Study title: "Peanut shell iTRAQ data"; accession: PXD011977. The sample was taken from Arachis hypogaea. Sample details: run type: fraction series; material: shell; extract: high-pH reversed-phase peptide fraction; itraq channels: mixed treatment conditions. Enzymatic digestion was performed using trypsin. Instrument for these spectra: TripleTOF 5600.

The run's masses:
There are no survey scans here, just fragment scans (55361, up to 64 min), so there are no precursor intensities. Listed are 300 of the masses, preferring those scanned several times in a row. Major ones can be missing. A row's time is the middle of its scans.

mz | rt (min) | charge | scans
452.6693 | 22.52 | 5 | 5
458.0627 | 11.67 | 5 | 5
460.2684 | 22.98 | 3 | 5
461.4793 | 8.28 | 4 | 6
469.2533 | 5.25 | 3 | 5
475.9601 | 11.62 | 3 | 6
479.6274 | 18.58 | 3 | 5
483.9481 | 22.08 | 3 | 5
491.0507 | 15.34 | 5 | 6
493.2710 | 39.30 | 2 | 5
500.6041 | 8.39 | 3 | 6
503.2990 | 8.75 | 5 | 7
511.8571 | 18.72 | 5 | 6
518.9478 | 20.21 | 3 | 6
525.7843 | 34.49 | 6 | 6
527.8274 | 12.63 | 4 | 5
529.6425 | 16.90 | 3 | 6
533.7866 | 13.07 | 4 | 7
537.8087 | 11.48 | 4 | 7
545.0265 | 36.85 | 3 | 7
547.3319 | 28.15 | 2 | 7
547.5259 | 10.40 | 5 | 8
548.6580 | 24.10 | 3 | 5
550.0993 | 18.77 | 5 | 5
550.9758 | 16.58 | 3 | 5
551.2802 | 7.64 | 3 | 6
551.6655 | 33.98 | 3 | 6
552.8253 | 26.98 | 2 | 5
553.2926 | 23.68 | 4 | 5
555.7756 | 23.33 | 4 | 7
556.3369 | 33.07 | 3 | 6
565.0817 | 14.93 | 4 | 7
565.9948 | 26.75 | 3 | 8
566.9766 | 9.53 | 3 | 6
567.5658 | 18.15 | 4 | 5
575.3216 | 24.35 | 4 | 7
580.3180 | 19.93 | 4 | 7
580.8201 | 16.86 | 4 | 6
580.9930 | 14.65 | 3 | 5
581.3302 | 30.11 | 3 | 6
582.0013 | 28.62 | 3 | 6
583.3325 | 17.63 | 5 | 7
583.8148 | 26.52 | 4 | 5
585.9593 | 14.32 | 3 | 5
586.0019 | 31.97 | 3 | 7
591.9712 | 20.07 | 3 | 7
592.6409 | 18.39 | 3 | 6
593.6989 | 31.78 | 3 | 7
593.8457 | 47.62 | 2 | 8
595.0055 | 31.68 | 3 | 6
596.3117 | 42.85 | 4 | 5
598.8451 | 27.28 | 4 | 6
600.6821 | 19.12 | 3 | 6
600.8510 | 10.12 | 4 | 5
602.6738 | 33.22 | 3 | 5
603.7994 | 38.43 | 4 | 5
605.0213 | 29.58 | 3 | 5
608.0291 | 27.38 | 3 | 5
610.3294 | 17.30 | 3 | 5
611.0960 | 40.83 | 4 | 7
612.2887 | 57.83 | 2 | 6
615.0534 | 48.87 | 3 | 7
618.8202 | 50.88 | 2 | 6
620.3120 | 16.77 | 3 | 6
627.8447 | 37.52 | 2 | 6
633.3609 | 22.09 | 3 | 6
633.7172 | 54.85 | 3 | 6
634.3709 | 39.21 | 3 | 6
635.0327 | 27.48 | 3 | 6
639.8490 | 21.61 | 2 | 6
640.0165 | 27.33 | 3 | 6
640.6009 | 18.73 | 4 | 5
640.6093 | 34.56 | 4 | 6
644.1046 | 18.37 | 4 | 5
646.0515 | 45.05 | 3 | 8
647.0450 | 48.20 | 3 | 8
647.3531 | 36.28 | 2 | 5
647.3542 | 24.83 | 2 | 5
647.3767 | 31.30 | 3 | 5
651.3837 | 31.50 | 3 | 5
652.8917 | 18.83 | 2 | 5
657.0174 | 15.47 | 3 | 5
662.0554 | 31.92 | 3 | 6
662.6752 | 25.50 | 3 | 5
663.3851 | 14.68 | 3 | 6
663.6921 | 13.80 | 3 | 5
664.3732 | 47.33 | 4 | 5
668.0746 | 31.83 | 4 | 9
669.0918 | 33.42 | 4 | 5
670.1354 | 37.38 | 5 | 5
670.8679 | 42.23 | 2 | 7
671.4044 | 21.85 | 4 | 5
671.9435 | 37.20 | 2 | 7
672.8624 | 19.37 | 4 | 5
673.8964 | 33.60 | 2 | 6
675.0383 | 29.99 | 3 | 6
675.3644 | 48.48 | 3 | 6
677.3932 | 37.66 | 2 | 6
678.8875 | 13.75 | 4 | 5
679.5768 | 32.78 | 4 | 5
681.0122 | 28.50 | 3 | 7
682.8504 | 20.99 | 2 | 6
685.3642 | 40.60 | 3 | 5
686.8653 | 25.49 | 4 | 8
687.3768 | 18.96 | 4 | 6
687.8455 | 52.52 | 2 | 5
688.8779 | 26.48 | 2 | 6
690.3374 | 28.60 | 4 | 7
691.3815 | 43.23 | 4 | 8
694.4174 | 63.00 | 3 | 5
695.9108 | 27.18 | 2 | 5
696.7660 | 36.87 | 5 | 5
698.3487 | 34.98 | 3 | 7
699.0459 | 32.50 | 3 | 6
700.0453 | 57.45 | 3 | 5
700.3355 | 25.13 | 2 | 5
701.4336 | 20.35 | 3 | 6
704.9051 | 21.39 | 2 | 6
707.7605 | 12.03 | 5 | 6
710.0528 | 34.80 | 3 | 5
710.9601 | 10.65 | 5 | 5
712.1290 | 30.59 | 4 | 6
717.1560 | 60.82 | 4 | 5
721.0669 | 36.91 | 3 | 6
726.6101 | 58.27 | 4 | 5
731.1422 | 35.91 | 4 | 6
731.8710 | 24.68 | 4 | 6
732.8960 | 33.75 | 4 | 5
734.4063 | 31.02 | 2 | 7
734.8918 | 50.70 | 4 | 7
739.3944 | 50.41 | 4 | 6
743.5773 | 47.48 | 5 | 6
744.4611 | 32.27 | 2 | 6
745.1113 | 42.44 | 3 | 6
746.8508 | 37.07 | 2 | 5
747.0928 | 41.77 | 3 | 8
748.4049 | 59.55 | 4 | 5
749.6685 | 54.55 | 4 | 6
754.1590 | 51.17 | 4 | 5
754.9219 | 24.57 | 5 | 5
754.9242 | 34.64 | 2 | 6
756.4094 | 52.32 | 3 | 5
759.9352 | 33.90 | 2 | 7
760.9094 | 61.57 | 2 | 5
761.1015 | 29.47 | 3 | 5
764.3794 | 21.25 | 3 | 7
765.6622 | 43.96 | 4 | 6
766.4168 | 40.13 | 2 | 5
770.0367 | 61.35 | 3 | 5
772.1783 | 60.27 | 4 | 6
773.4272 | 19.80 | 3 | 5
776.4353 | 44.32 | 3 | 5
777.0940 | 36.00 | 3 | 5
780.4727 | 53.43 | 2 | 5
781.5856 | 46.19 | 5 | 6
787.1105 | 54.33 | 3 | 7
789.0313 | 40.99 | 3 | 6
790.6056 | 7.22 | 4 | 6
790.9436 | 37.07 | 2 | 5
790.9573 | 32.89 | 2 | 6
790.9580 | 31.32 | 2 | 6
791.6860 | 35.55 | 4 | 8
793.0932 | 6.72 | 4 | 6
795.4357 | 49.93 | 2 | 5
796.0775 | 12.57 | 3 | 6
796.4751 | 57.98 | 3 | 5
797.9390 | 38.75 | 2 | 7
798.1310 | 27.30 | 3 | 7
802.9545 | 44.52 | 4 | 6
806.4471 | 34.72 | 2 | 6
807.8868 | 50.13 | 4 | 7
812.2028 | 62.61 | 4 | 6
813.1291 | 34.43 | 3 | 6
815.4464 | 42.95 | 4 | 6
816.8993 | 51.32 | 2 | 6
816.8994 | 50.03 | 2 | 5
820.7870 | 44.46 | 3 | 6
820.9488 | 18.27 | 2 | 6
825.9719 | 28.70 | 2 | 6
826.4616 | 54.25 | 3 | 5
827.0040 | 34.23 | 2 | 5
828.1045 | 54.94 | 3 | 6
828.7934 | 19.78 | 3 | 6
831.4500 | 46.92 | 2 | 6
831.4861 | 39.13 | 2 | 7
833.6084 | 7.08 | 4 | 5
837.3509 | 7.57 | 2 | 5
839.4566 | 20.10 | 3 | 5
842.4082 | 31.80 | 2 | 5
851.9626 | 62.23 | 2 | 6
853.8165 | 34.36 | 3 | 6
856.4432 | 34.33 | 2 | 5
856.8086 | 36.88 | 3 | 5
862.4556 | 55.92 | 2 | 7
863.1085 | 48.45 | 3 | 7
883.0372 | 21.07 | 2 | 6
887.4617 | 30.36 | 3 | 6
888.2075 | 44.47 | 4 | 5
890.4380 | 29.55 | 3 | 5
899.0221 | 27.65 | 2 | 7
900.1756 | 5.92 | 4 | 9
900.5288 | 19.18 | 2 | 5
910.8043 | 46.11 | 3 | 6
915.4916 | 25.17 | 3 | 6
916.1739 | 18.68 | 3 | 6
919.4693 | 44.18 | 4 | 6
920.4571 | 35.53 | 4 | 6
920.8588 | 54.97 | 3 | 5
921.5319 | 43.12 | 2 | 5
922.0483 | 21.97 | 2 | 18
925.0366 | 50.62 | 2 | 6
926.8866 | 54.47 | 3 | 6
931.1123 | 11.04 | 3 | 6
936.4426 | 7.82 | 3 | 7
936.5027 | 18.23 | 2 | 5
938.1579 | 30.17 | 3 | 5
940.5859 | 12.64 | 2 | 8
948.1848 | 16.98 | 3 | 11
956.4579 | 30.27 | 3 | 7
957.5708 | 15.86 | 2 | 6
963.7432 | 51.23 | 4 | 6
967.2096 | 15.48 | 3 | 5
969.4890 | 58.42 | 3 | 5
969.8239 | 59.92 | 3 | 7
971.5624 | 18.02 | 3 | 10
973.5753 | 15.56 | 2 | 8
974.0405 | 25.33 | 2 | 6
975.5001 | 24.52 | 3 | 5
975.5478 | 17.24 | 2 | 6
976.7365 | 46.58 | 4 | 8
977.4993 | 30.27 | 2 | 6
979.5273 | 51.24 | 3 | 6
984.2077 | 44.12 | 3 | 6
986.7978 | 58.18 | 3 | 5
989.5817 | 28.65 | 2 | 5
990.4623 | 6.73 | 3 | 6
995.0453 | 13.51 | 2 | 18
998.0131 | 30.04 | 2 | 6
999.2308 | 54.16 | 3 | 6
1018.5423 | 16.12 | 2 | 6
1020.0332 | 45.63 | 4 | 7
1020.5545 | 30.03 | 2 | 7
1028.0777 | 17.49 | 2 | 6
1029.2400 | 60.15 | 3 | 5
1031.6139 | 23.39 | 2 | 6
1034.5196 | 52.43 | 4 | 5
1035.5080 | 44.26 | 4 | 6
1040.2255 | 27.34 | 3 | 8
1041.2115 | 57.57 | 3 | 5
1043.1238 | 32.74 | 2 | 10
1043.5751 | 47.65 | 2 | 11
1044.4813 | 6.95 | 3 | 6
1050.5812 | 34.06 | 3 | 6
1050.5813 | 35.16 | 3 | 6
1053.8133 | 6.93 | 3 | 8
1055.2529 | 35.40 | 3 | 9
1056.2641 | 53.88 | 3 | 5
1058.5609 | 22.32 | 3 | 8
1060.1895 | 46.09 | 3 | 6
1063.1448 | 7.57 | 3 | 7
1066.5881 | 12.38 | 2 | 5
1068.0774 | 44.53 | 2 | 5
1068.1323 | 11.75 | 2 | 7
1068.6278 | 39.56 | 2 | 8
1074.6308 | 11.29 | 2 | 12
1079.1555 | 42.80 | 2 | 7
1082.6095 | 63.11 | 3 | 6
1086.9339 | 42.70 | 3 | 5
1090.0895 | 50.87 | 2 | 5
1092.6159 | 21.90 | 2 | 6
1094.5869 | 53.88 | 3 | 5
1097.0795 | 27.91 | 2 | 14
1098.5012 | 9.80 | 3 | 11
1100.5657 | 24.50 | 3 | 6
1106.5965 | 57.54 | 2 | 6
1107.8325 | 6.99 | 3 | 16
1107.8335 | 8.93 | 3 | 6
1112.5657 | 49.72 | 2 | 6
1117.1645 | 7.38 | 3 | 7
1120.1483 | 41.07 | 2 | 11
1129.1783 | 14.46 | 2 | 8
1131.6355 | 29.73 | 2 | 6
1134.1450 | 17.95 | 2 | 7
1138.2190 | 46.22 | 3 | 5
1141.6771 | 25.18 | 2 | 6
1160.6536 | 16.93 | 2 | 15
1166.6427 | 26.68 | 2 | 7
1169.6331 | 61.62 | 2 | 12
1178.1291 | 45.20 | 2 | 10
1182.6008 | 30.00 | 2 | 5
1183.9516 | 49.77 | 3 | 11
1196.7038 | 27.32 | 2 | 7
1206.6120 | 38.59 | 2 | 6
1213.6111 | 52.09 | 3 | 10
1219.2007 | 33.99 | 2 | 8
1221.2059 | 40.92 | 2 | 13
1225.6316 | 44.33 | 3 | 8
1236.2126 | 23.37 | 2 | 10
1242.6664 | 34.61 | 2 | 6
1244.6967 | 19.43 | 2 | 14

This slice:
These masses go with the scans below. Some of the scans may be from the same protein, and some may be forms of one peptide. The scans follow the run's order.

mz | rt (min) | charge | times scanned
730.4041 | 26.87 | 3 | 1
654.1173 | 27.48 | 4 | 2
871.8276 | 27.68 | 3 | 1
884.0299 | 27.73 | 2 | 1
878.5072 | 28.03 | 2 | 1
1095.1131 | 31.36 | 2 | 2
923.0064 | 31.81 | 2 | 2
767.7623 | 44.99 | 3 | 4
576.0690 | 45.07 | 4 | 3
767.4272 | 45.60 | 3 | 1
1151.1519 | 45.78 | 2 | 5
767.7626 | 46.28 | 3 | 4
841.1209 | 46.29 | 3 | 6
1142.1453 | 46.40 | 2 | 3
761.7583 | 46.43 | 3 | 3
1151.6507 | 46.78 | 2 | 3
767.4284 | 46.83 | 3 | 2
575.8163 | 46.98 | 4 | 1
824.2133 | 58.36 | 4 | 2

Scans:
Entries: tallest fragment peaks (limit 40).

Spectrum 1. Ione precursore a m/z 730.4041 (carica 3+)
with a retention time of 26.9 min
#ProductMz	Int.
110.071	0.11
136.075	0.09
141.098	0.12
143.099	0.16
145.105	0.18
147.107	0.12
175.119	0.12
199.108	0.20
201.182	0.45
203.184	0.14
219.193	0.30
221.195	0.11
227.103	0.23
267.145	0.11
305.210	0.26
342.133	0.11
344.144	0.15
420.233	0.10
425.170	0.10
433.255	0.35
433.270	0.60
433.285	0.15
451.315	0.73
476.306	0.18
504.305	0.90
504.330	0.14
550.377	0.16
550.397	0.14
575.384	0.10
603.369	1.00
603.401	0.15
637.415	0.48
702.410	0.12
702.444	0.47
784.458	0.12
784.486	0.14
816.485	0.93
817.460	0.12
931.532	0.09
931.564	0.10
Fragment annotation: 451.315 y1+, 550.377 y2+, 637.415 y3+, 784.486 y4+, 931.564 y5+, 433.270 b1+, 504.305 b2+, 603.369 b3+, 702.444 b4+, 816.485 b5+, 476.306 a2+, 575.384 a3+, 199.108 int. PE-CO, 227.103 int. PE, 305.210 whole tag
Peptide: (itraq8)-QAVVNPENTFFSVK(itraq8) picked at isotope +1 (low) or (itraq8)-QAVVNPEN(deam)TFFSVK(itraq8) (low)
The extra dalton could be deamidation or an isotope peak.
Protein: Uncharacterized protein (Ahy_B04g069270, A0A444ZC42)

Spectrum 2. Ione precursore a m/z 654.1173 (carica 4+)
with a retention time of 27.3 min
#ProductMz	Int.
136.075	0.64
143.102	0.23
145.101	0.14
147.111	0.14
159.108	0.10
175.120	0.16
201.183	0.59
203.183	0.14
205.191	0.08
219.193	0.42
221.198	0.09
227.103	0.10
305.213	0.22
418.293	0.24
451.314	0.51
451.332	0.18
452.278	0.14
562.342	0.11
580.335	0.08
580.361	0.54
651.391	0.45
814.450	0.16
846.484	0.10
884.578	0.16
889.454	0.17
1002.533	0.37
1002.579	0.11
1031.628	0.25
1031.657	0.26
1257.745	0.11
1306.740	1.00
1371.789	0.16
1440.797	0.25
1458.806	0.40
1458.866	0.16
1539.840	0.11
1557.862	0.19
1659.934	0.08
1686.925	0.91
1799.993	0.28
Fragment annotation: 451.314 y1+, 580.361 y2+, 651.391 y3+, 814.450 y4+, 452.278 b1+, 884.578 b2+, 1031.657 b3+, 1257.745 b5+, 1371.789 b6+, 1458.806 b7+, 1557.862 b8+, 1686.925 b9+, 1799.993 b10+, 562.342 y2-H2O+, 1440.797 b7-H2O+, 1539.840 b8-H2O+, 227.103 int. PE, 136.075 imm Y, 305.213 whole tag
Peptide: (itraq8)-FK(itraq8)FPENSVELYAEK(itraq8) (very high)
Protein: a variant or close relative of 40S ribosomal protein S3 (Ahy_A01g001693, A0A0A6ZDX8)

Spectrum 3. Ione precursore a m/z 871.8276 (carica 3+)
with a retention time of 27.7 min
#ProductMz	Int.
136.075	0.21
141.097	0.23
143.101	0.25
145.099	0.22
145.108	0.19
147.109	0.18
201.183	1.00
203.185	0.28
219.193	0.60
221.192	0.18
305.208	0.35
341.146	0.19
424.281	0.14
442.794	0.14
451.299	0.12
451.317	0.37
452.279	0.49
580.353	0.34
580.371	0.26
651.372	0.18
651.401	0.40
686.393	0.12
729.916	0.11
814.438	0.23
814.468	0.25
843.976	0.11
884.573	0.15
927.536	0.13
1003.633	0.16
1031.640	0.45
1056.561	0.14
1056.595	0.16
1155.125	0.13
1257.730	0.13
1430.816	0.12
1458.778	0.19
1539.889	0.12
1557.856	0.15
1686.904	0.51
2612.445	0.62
The same neutral mass as scan 2, at another charge and at about the same time. Recurring here: scan 2's b3+, b5+, b8+, b9+, y1+, y2+, y3+ and y4+.
Fragment annotation: 451.317 y1+, 580.353 y2+, 651.401 y3+, 814.468 y4+, 927.536 y5+, 1056.595 y6+, 452.279 b1+, 884.573 b2+, 442.794 b2++, 1031.640 b3+, 1257.730 b5+, 686.393 b6++, 729.916 b7++, 1557.856 b8+, 1686.904 b9+, 843.976 b9++, 1539.889 b8-H2O+, 424.281 a1+, 1003.633 a3+, 341.146 int. PEN, 580.371 int. K(itraq8)F, 136.075 imm Y, 305.208 whole tag
Peptide: (itraq8)-FK(itraq8)FPENSVELYAEK(itraq8) (very high)
Protein: a variant or close relative of 40S ribosomal protein S3 (Ahy_A01g001693, A0A0A6ZDX8)

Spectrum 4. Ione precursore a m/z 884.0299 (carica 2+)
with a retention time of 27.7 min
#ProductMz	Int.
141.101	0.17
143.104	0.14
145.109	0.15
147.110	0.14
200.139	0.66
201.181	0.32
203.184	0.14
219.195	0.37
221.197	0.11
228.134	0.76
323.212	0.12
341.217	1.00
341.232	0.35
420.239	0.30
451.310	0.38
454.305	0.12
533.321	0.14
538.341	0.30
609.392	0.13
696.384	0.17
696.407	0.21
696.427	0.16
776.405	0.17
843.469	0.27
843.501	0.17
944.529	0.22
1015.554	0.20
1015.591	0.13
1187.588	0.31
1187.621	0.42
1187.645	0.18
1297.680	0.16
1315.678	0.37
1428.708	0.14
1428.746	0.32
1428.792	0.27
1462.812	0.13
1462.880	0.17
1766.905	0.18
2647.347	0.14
Fragment annotation: 451.310 y1+, 420.239 b1+, 533.321 b2+, 776.405 b4+
Peptide: (itraq8)-DIQDLSLNLK(itraq8) (high)
Protein: Sucrose-phosphate synthase (Ahy_A01g001265, A0A445EMT6)

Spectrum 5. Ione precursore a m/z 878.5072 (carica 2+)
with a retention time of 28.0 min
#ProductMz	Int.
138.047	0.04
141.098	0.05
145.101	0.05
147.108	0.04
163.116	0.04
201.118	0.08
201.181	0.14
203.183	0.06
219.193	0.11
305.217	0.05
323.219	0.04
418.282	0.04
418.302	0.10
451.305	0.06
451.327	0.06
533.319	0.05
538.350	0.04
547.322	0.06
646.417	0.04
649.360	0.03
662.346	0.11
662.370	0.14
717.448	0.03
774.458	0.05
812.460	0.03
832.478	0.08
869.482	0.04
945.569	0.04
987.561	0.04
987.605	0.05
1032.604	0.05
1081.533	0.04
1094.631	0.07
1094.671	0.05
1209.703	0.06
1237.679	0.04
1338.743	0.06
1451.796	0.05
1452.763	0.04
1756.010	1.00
Fragment annotation: 451.327 y1+, 538.350 y2+, 1094.671 y7+, 1209.703 y8+, 1338.743 y9+, 418.302 b1+, 662.370 b3+, 832.478 b5+, 945.569 b6+, 1032.604 b7+, 305.217 whole tag
Peptide: (itraq8)-LEN(deam)AVLSWSK(itraq8) (very high)
Protein: Sucrose-phosphate synthase (Ahy_A01g001265, A0A445EMT6)

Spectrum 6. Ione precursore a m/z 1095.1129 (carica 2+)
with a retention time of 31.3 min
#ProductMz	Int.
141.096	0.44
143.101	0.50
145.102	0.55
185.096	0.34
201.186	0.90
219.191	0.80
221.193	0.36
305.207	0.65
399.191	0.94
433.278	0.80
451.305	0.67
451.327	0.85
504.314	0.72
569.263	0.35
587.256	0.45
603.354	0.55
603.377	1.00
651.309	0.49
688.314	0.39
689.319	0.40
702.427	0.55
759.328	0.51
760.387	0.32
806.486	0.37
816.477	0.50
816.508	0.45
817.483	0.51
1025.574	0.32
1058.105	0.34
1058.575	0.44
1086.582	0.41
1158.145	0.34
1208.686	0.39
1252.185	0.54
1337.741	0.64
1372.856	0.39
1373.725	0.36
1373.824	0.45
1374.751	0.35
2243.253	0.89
Fragment annotation: 451.327 y1+, 433.278 b1+, 504.314 b2+, 603.377 b3+, 817.483 b5+, 1025.574 b7-H2O+
Peptide: (itraq8)-QAVVN(deam)PENTFFSVK(itraq8) (very low)
Protein: Uncharacterized protein (Ahy_B04g069270, A0A444ZC42), if the peptide is right

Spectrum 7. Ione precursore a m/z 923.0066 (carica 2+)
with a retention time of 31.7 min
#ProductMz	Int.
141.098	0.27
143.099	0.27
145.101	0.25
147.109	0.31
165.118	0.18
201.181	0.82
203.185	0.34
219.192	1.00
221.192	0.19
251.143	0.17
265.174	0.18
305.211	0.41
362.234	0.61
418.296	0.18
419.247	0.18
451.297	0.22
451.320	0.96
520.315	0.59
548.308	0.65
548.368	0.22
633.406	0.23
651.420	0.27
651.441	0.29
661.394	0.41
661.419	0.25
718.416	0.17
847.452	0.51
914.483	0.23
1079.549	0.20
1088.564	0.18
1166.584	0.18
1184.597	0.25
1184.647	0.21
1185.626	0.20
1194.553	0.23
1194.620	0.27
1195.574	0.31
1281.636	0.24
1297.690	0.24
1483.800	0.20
Fragment annotation: 451.320 y1+, 651.441 y3+, 1184.597 y8+, 1297.690 y9+, 1483.800 y10+, 362.234 b1+, 548.308 b2+, 661.394 b3+, 718.416 b4+, 847.452 b5+, 1079.549 b7+, 1194.553 b8+, 1166.584 y8-H2O+, 520.315 a2+, 633.406 a3+, 914.483 prec-NH3++, 305.211 whole tag
Peptide: (itraq8)-GWIGETMDSIK(itraq8) (very high)
Protein: Signal peptidase complex catalytic subunit SEC11 (Ahy_B09g094716, A0A444XC16)

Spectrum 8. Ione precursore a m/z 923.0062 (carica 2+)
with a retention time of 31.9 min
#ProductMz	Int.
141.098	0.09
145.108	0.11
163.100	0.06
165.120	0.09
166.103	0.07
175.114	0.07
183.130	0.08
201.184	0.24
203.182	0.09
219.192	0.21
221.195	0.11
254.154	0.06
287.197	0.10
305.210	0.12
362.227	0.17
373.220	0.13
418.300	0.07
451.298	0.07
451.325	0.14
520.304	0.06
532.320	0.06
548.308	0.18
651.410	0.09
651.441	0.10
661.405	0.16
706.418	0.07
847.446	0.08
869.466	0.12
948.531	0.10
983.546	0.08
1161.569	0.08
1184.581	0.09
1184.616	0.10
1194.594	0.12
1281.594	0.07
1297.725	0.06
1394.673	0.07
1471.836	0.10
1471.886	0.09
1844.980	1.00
The same precursor as scan 7 and at about the same time. Shared peaks include that scan's b1+, b2+, b3+, b5+, y1+, y3+ and y8+.
Fragment annotation: 451.325 y1+, 651.441 y3+, 1184.616 y8+, 362.227 b1+, 548.308 b2+, 661.405 b3+, 847.446 b5+, 1194.594 b8+, 1281.594 b9+, 1394.673 b10+, 305.210 whole tag
Peptide: (itraq8)-GWIGETMDSIK(itraq8) (very high)
Protein: Signal peptidase complex catalytic subunit SEC11 (Ahy_B09g094716, A0A444XC16)

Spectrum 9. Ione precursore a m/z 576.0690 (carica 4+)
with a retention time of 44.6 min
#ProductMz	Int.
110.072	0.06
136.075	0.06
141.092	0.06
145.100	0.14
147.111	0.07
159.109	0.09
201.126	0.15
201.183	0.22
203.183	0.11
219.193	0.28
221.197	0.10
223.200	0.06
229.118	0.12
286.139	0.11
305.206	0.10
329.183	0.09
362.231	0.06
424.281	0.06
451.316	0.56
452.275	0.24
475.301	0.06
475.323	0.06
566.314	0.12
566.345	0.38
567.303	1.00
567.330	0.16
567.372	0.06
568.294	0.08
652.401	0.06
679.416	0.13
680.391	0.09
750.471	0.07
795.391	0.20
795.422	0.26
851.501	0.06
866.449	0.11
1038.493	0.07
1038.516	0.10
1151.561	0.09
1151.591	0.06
Fragment annotation: 451.316 y1+, 566.345 y2+, 679.416 y3+, 750.471 y4+, 851.501 y5+, 452.275 b1+, 567.303 b2+, 680.391 b3+, 795.422 b4+, 866.449 b5+, 1038.516 b7+, 1151.591 b8+, 567.330 y8-NH3++, 424.281 a1+, 652.401 a3+, 229.118 int. DI, 286.139 int. N(deam)GI
Peptide: (itraq8)-FDIDAN(deam)GILSVTAIDK(itraq8) (high)
Protein: Uncharacterized protein (Ahy_B04g069270, A0A444ZC42)

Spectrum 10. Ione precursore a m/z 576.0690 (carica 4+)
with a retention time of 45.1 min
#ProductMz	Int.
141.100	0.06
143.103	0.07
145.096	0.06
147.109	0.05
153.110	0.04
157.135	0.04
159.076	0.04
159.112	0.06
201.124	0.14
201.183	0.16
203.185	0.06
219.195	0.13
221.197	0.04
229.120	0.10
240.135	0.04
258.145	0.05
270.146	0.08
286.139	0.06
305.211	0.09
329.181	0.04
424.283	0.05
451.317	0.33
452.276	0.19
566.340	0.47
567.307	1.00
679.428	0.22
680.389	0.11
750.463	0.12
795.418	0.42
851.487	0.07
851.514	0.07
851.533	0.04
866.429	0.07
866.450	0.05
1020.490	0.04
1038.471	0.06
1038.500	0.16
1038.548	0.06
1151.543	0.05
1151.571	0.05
The same precursor as scan 9 and at about the same time. Shared peaks include scan 9's b5+, b7+, b8+, y1+, y2+, y3+, y4+ and y5+.
Fragment annotation: 451.317 y1+, 566.340 y2+, 679.428 y3+, 750.463 y4+, 851.514 y5+, 452.276 b1+, 567.307 b2+, 680.389 b3+, 795.418 b4+, 866.450 b5+, 1038.500 b7+, 1151.571 b8+, 1020.490 b7-H2O+, 424.283 a1+, 201.124 int. LS, 286.139 int. N(deam)GI, 305.211 whole tag
Peptide: (itraq8)-FDIDAN(deam)GILSVTAIDK(itraq8) (very high)
Protein: Uncharacterized protein (Ahy_B04g069270, A0A444ZC42)

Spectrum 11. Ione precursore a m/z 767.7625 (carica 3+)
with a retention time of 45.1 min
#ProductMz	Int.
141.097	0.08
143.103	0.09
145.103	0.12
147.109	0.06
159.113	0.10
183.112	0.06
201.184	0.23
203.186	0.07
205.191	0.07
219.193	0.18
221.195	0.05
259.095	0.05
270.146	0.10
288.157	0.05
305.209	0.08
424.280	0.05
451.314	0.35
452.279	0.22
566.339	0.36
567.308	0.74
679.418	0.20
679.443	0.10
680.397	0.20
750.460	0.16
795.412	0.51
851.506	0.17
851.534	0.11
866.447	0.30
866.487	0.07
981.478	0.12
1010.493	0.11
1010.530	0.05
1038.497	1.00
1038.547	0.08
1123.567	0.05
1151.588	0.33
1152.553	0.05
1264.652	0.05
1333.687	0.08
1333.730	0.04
Same neutral mass as scan 9, at another charge. Shared peaks include scan 9's b5+, b7+, b8+, y1+, y2+, y3+, y4+ and y5+.
Fragment annotation: 451.314 y1+, 566.339 y2+, 679.418 y3+, 750.460 y4+, 851.506 y5+, 452.279 b1+, 567.308 b2+, 680.397 b3+, 795.412 b4+, 866.447 b5+, 981.478 b6+, 1038.497 b7+, 1151.588 b8+, 1264.652 b9+, 1333.687 b10-H2O+, 424.280 a1+, 305.209 whole tag
Peptide: (itraq8)-FDIDAN(deam)GILSVTAIDK(itraq8) (very high)
Protein: Uncharacterized protein (Ahy_B04g069270, A0A444ZC42)

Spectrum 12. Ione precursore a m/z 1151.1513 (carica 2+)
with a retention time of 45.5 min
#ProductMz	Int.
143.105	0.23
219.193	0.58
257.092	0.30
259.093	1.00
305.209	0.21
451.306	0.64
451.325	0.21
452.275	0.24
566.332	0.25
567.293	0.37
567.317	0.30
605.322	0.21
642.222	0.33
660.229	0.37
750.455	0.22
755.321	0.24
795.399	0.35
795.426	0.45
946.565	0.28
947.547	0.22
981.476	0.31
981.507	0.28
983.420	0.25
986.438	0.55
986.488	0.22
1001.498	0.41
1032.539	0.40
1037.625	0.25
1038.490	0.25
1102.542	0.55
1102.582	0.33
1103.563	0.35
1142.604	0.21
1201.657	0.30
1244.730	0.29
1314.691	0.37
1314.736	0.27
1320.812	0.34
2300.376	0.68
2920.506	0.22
The same neutral mass as scan 11, at another charge and at about the same time. Shared peaks include that scan's b1+, b2+, b4+, b6+, b7+, y1+ and y4+.
Fragment annotation: 451.325 y1+, 750.455 y4+, 1037.625 y7+, 1320.812 y10+, 452.275 b1+, 567.317 b2+, 795.426 b4+, 981.476 b6+, 1038.490 b7+
Peptide: (itraq8)-FDIDAN(deam)GILSVTAIDK(itraq8) (high) or (itraq8)-FDIDANGILSVTAIDK(itraq8) picked at isotope +1 (very low)
The extra dalton could be deamidation or an isotope peak.
Protein: Uncharacterized protein (Ahy_B04g069270, A0A444ZC42)

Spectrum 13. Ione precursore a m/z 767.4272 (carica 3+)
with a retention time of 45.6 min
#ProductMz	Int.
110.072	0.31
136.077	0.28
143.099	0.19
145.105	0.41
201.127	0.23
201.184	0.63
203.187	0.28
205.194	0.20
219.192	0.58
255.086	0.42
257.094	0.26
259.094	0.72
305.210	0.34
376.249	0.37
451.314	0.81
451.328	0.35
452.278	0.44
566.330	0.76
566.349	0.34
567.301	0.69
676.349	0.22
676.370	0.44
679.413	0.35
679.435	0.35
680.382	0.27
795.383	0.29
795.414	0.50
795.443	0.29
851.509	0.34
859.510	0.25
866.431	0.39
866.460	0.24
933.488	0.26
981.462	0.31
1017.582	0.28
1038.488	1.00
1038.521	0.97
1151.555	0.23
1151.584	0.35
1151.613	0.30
Against scan 9, the neutral mass is about 0.99 Da lighter. Shared peaks include scan 9's b1+, b2+, b3+, b4+, b5+, y1+, y2+ and y5+.
Fragment annotation: 451.314 y1+, 566.349 y2+, 679.435 y3+, 851.509 y5+, 452.278 b1+, 567.301 b2+, 680.382 b3+, 795.414 b4+, 866.460 b5+, 305.210 whole tag
Peptide: (itraq8)-FDIDANGILSVTAIDK(itraq8) (very high)
Protein: Uncharacterized protein (Ahy_B04g069270, A0A444ZC42)

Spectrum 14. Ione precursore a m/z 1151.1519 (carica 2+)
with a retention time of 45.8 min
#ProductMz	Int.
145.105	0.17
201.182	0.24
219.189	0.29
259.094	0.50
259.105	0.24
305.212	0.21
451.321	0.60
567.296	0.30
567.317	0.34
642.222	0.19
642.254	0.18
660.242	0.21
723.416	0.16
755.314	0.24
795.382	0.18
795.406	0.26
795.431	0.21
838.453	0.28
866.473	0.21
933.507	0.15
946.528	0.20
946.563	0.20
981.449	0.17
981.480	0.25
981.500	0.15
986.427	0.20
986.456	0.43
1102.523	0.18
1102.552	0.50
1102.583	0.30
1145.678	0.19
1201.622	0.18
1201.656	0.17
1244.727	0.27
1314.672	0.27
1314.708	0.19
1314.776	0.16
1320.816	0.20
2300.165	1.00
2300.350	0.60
Same precursor as scan 12 and at about the same time. The peaks in common include scan 12's b2+, b4+, b6+, y1+ and y10+.
Fragment annotation: 451.321 y1+, 1320.816 y10+, 567.317 b2+, 795.431 b4+, 866.473 b5+, 981.480 b6+
Peptide: (itraq8)-FDIDAN(deam)GILSVTAIDK(itraq8) (moderate)
Protein: Uncharacterized protein (Ahy_B04g069270, A0A444ZC42), if the peptide is right

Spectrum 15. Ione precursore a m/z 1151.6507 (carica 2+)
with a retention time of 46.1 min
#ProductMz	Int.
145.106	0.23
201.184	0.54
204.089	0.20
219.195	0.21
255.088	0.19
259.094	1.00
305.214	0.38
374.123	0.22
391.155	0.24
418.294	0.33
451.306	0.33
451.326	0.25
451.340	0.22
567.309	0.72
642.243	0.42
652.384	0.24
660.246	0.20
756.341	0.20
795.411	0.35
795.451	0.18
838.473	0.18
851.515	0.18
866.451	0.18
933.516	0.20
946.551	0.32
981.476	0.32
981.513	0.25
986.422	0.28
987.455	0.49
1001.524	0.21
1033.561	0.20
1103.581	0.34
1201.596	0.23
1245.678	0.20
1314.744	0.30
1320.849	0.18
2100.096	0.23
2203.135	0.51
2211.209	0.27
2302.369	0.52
Fragment annotation: 451.326 y1+, 851.515 y5+, 567.309 b2+, 795.411 b4+, 866.451 b5+, 981.476 b6+, 652.384 a3+, 305.214 whole tag
Peptide: (itraq8)-FDIDAN(deam)GILSVTAIDK(itraq8) picked at isotope +1 (moderate)
Protein: Uncharacterized protein (Ahy_B04g069270, A0A444ZC42), if the peptide is right

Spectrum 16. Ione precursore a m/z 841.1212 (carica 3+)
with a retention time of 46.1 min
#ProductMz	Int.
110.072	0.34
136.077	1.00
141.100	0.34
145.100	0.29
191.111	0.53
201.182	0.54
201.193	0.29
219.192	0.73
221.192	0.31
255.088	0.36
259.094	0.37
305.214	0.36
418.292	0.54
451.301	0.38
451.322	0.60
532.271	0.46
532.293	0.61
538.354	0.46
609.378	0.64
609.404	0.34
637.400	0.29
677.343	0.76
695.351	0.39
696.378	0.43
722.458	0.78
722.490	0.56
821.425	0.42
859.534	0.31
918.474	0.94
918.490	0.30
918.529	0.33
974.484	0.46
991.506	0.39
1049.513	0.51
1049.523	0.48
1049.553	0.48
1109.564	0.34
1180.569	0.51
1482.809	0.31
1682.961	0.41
Fragment annotation: none
Peptide: unassigned
Several fragments fit a peptide of similar m/z: (itraq8)-EQDIQMMLAAEVHLGTK(itraq8), charge 3, m/z 841.45; its peaks: 677.343 b3+, 859.534 y5+, 918.490 b5+, 1049.523 b6+, 1180.569 b7+

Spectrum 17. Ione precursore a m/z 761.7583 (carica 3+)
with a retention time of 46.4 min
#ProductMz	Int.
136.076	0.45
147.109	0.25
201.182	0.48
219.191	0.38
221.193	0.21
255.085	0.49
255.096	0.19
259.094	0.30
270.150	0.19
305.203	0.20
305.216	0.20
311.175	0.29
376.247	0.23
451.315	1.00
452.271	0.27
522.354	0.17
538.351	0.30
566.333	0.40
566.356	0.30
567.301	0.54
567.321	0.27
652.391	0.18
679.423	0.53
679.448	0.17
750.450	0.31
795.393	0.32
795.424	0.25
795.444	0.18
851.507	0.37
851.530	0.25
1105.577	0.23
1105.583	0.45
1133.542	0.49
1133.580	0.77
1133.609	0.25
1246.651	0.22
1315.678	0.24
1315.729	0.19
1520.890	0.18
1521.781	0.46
Relative to scan 13, the neutral mass is about 17.01 Da lighter. Recurring here: scan 13's b1+, b2+, b4+, y1+, y3+ and y5+.
Fragment annotation: 451.315 y1+, 566.333 y2+, 679.423 y3+, 750.450 y4+, 851.507 y5+, 452.271 b1+, 567.301 b2+, 795.424 b4+, 1133.580 b8+, 1246.651 b9+, 1315.678 b10-H2O+, 652.391 a3+, 1105.577 a8+
Peptide: (itraq8)-FDIDAN(-nh3)GILSVTAIDK(itraq8) (moderate)
Protein: Uncharacterized protein (Ahy_B04g069270, A0A444ZC42), if the peptide is right

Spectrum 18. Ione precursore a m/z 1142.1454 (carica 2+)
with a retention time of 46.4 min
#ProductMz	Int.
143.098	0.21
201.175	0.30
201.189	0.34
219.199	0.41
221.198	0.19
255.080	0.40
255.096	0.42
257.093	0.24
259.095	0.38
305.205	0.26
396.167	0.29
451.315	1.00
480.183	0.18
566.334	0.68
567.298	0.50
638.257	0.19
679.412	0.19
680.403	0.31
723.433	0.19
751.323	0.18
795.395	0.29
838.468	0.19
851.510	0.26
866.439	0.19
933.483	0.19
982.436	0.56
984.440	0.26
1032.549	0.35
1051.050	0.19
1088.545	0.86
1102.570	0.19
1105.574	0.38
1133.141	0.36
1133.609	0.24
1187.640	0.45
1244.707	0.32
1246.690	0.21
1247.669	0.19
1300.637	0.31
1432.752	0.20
Fragment annotation: 451.315 y1+, 566.334 y2+, 679.412 y3+, 851.510 y5+, 567.298 b2+, 680.403 b3+, 866.439 b5+, 1432.752 b11+, 1133.141 prec-H2O++, 1133.609 prec-NH3++
Peptide: (itraq8)-FDIDAN(-nh3)GILSVTAIDK(itraq8) (very low)
Protein: Uncharacterized protein (Ahy_B04g069270, A0A444ZC42), if the peptide is right

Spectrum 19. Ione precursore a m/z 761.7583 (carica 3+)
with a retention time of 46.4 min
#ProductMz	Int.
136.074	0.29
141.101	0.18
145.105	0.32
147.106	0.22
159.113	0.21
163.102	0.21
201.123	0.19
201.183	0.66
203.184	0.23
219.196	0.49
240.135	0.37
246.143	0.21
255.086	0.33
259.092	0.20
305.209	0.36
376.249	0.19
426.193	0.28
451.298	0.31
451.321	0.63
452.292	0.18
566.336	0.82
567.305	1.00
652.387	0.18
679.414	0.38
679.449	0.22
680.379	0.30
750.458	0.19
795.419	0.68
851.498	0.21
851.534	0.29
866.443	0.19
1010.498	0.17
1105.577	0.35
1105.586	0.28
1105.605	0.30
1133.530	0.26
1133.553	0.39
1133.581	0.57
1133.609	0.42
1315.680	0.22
Against scan 13, this peptide measures about 17.01 Da lighter. Recurring here: that scan's b2+, b3+, b4+, b5+, y1+, y2+ and y5+.
Fragment annotation: 451.321 y1+, 566.336 y2+, 679.414 y3+, 750.458 y4+, 851.498 y5+, 567.305 b2+, 680.379 b3+, 795.419 b4+, 866.443 b5+, 1133.581 b8+, 1315.680 b10-H2O+, 652.387 a3+, 1105.577 a8+, 305.209 whole tag
Peptide: (itraq8)-FDIDAN(-nh3)GILSVTAIDK(itraq8) (moderate)
Protein: Uncharacterized protein (Ahy_B04g069270, A0A444ZC42), if the peptide is right

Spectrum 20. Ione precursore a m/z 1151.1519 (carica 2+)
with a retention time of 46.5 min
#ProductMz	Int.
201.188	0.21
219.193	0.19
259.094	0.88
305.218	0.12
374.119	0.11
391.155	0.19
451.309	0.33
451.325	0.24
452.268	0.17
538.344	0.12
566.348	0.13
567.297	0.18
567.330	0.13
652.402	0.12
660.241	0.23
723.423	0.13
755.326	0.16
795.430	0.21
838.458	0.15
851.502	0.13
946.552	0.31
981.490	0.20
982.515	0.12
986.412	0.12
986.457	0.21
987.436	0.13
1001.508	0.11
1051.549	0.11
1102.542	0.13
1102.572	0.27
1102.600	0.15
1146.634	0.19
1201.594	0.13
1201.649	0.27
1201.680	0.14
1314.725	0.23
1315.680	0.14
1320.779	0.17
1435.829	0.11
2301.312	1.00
The same precursor as scan 12. Recurring here: that scan's b4+, b6+ and y1+.
Fragment annotation: 451.325 y1+, 566.348 y2+, 851.502 y5+, 1320.779 y10+, 1435.829 y11+, 567.297 b2+, 795.430 b4+, 981.490 b6+, 567.330 y8-NH3++, 652.402 a3+
Peptide: (itraq8)-FDIDAN(deam)GILSVTAIDK(itraq8) (moderate)
Protein: Uncharacterized protein (Ahy_B04g069270, A0A444ZC42), if the peptide is right

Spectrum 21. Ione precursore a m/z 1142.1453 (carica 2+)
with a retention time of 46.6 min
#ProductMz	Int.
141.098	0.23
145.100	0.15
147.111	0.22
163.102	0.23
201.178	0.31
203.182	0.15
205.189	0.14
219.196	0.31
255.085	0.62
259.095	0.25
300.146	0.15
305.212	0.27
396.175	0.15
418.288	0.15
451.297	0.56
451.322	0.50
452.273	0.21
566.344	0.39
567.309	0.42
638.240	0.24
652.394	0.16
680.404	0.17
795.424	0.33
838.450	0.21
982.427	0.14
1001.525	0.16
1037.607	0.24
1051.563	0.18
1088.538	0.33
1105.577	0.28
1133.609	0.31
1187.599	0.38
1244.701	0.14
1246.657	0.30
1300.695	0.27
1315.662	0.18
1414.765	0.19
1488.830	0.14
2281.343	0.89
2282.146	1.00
Fragment annotation: 451.322 y1+, 566.344 y2+, 1037.607 y7+, 1488.830 y12+, 452.273 b1+, 567.309 b2+, 680.404 b3+, 795.424 b4+, 1246.657 b9+, 1315.662 b10-H2O+, 1414.765 b11-H2O+, 652.394 a3+, 1133.609 prec-NH3++, 305.212 whole tag
Peptide: (itraq8)-FDIDAN(-nh3)GILSVTAIDK(itraq8) (very low)
Protein: Uncharacterized protein (Ahy_B04g069270, A0A444ZC42), if the peptide is right

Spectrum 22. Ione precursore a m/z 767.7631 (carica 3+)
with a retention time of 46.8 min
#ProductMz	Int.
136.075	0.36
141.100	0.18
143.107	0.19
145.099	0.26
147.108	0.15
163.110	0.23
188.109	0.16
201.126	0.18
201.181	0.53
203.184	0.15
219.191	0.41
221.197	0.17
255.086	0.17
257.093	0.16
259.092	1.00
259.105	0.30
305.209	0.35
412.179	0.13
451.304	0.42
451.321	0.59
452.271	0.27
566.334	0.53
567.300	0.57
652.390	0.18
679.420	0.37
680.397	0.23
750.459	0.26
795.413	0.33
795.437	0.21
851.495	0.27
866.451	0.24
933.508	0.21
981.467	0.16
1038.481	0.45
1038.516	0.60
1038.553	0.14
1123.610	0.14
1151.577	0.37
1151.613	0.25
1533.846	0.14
Same precursor as scan 11, but 2 min later. The peaks in common include that scan's b6+, b7+, b8+, y1+, y2+, y3+, y4+ and y5+.
Fragment annotation: 451.321 y1+, 566.334 y2+, 679.420 y3+, 750.459 y4+, 851.495 y5+, 452.271 b1+, 567.300 b2+, 680.397 b3+, 795.413 b4+, 866.451 b5+, 981.467 b6+, 1038.516 b7+, 1151.577 b8+, 652.390 a3+, 305.209 whole tag
Peptide: (itraq8)-FDIDAN(deam)GILSVTAIDK(itraq8) (very high)
Protein: Uncharacterized protein (Ahy_B04g069270, A0A444ZC42)

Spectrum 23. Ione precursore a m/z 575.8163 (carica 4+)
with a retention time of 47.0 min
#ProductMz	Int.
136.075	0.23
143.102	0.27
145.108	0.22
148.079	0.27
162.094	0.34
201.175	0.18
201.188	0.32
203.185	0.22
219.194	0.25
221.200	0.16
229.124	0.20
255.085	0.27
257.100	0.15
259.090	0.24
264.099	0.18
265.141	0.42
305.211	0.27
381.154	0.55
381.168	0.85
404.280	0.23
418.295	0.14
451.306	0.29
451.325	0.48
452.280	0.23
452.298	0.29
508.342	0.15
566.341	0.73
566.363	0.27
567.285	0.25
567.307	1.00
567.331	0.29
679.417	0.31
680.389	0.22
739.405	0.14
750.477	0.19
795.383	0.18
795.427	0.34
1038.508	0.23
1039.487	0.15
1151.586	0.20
The same neutral mass as scan 13, at another charge. The peaks in common include that scan's b1+, b2+, b3+, b4+, y1+ and y2+.
Fragment annotation: 451.325 y1+, 566.341 y2+, 679.417 y3+, 750.477 y4+, 452.280 b1+, 567.307 b2+, 680.389 b3+, 795.427 b4+, 567.331 y8-NH3++, 305.211 whole tag
Peptide: (itraq8)-FDIDANGILSVTAIDK(itraq8) (very high)
Protein: Uncharacterized protein (Ahy_B04g069270, A0A444ZC42)

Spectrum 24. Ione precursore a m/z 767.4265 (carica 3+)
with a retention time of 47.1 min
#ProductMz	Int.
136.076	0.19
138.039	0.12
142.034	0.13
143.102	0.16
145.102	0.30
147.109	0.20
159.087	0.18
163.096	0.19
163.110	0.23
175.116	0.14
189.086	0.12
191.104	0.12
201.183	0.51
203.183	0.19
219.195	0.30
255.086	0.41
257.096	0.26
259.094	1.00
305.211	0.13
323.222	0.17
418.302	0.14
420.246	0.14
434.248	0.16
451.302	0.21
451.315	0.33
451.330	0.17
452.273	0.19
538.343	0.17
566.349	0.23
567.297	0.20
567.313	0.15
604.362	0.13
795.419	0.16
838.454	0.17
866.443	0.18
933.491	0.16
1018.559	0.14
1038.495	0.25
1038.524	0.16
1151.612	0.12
Same precursor as scan 13, but 2 min later. The peaks in common include scan 13's b1+, b2+, b4+, b5+, y1+ and y2+.
Fragment annotation: 451.315 y1+, 566.349 y2+, 452.273 b1+, 567.313 b2+, 795.419 b4+, 866.443 b5+, 838.454 a5+, 305.211 whole tag
Peptide: (itraq8)-FDIDANGILSVTAIDK(itraq8) (high)
Protein: Uncharacterized protein (Ahy_B04g069270, A0A444ZC42)

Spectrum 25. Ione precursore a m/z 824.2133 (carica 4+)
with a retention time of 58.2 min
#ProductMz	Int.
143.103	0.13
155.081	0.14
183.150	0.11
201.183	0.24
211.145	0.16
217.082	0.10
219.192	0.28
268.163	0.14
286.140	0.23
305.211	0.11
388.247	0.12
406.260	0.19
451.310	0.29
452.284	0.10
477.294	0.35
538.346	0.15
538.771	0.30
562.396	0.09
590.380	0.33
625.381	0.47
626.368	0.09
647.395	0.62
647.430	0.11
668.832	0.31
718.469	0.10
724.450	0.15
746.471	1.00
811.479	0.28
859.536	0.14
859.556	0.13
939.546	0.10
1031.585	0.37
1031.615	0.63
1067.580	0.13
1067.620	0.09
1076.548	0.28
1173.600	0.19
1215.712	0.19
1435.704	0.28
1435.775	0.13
Fragment annotation: 451.310 y1+, 538.346 y2+, 625.381 y3+, 724.450 y4+, 811.479 y5+, 939.546 y6+, 1067.580 y7+, 406.260 b1+, 477.294 b2+, 590.380 b3+, 647.395 b4+, 746.471 b5+, 859.556 b6+, 1031.615 b8+, 1215.712 b10+, 1435.775 y27-H2O++, 562.396 a3+, 718.469 a5+, 155.081 int. GP, 183.150 int. PL-CO, 211.145 int. PL, 217.082 int. DT, 268.163 int. GPL, 286.140 int. LGD, 452.284 int. PLIQ, 305.211 whole tag
Peptide: (itraq8)-TAIGVLGDLADTLGSSAGPLIQQSVSSK(itraq8) (very high)
Protein: Importin N-terminal domain-containing protein (Ahy_B03g064605, A0A444ZZX6)

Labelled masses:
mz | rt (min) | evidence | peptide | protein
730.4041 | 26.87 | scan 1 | (itraq8)-QAVVNPENTFFSVK(itraq8) picked at isotope +1 (uncertain) | Uncharacterized protein (A0A444ZC42)
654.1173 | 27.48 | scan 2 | (itraq8)-FK(itraq8)FPENSVELYAEK(itraq8) | a variant or close relative of 40S ribosomal protein S3 (A0A0A6ZDX8)
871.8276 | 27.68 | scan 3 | (itraq8)-FK(itraq8)FPENSVELYAEK(itraq8) | a variant or close relative of 40S ribosomal protein S3 (A0A0A6ZDX8)
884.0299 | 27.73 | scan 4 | (itraq8)-DIQDLSLNLK(itraq8) | Sucrose-phosphate synthase (A0A445EMT6)
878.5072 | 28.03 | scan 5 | (itraq8)-LEN(deam)AVLSWSK(itraq8) | Sucrose-phosphate synthase (A0A445EMT6)
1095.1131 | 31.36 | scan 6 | (itraq8)-QAVVN(deam)PENTFFSVK(itraq8) (only a guess) | Uncharacterized protein (A0A444ZC42), if the peptide is right
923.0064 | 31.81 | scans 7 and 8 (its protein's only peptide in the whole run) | (itraq8)-GWIGETMDSIK(itraq8) | Signal peptidase complex catalytic subunit SEC11 (A0A444XC16) (rests on one peptide)
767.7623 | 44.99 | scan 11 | (itraq8)-FDIDAN(deam)GILSVTAIDK(itraq8) | Uncharacterized protein (A0A444ZC42)
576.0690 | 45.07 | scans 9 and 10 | (itraq8)-FDIDAN(deam)GILSVTAIDK(itraq8) | Uncharacterized protein (A0A444ZC42)
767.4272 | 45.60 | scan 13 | (itraq8)-FDIDANGILSVTAIDK(itraq8) | Uncharacterized protein (A0A444ZC42)
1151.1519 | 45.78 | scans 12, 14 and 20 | (itraq8)-FDIDAN(deam)GILSVTAIDK(itraq8) | Uncharacterized protein (A0A444ZC42)
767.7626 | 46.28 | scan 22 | (itraq8)-FDIDAN(deam)GILSVTAIDK(itraq8) | Uncharacterized protein (A0A444ZC42)
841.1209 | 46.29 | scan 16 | unlabelled | -
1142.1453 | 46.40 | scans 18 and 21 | (itraq8)-FDIDAN(-nh3)GILSVTAIDK(itraq8) (only a guess) | Uncharacterized protein (A0A444ZC42), if the peptide is right
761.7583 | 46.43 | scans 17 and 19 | (itraq8)-FDIDAN(-nh3)GILSVTAIDK(itraq8) (uncertain) | Uncharacterized protein (A0A444ZC42), if the peptide is right
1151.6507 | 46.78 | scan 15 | (itraq8)-FDIDAN(deam)GILSVTAIDK(itraq8) picked at isotope +1 (uncertain) | Uncharacterized protein (A0A444ZC42), if the peptide is right
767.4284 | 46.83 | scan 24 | (itraq8)-FDIDANGILSVTAIDK(itraq8) | Uncharacterized protein (A0A444ZC42)
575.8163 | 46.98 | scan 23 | (itraq8)-FDIDANGILSVTAIDK(itraq8) | Uncharacterized protein (A0A444ZC42)
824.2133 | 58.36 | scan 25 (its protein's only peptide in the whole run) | (itraq8)-TAIGVLGDLADTLGSSAGPLIQQSVSSK(itraq8) | Importin N-terminal domain-containing protein (A0A444ZZX6) (rests on one peptide)

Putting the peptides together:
- Scans 1, 9, 10, 11, 12, 13, 22, 23 and 24: 2 peptides of Uncharacterized protein (Ahy_B04g069270, A0A444ZC42). These scans cover residues 124-137 and 538-553 of its 842 residues. Scans 6, 14, 15, 17, 18, 19, 20 and 21 may belong here too.
- Scans 4 and 5: 2 peptides of Sucrose-phosphate synthase (Ahy_A01g001265, A0A445EMT6). These scans cover residues 695-704 and 734-743 of its 1057 residues.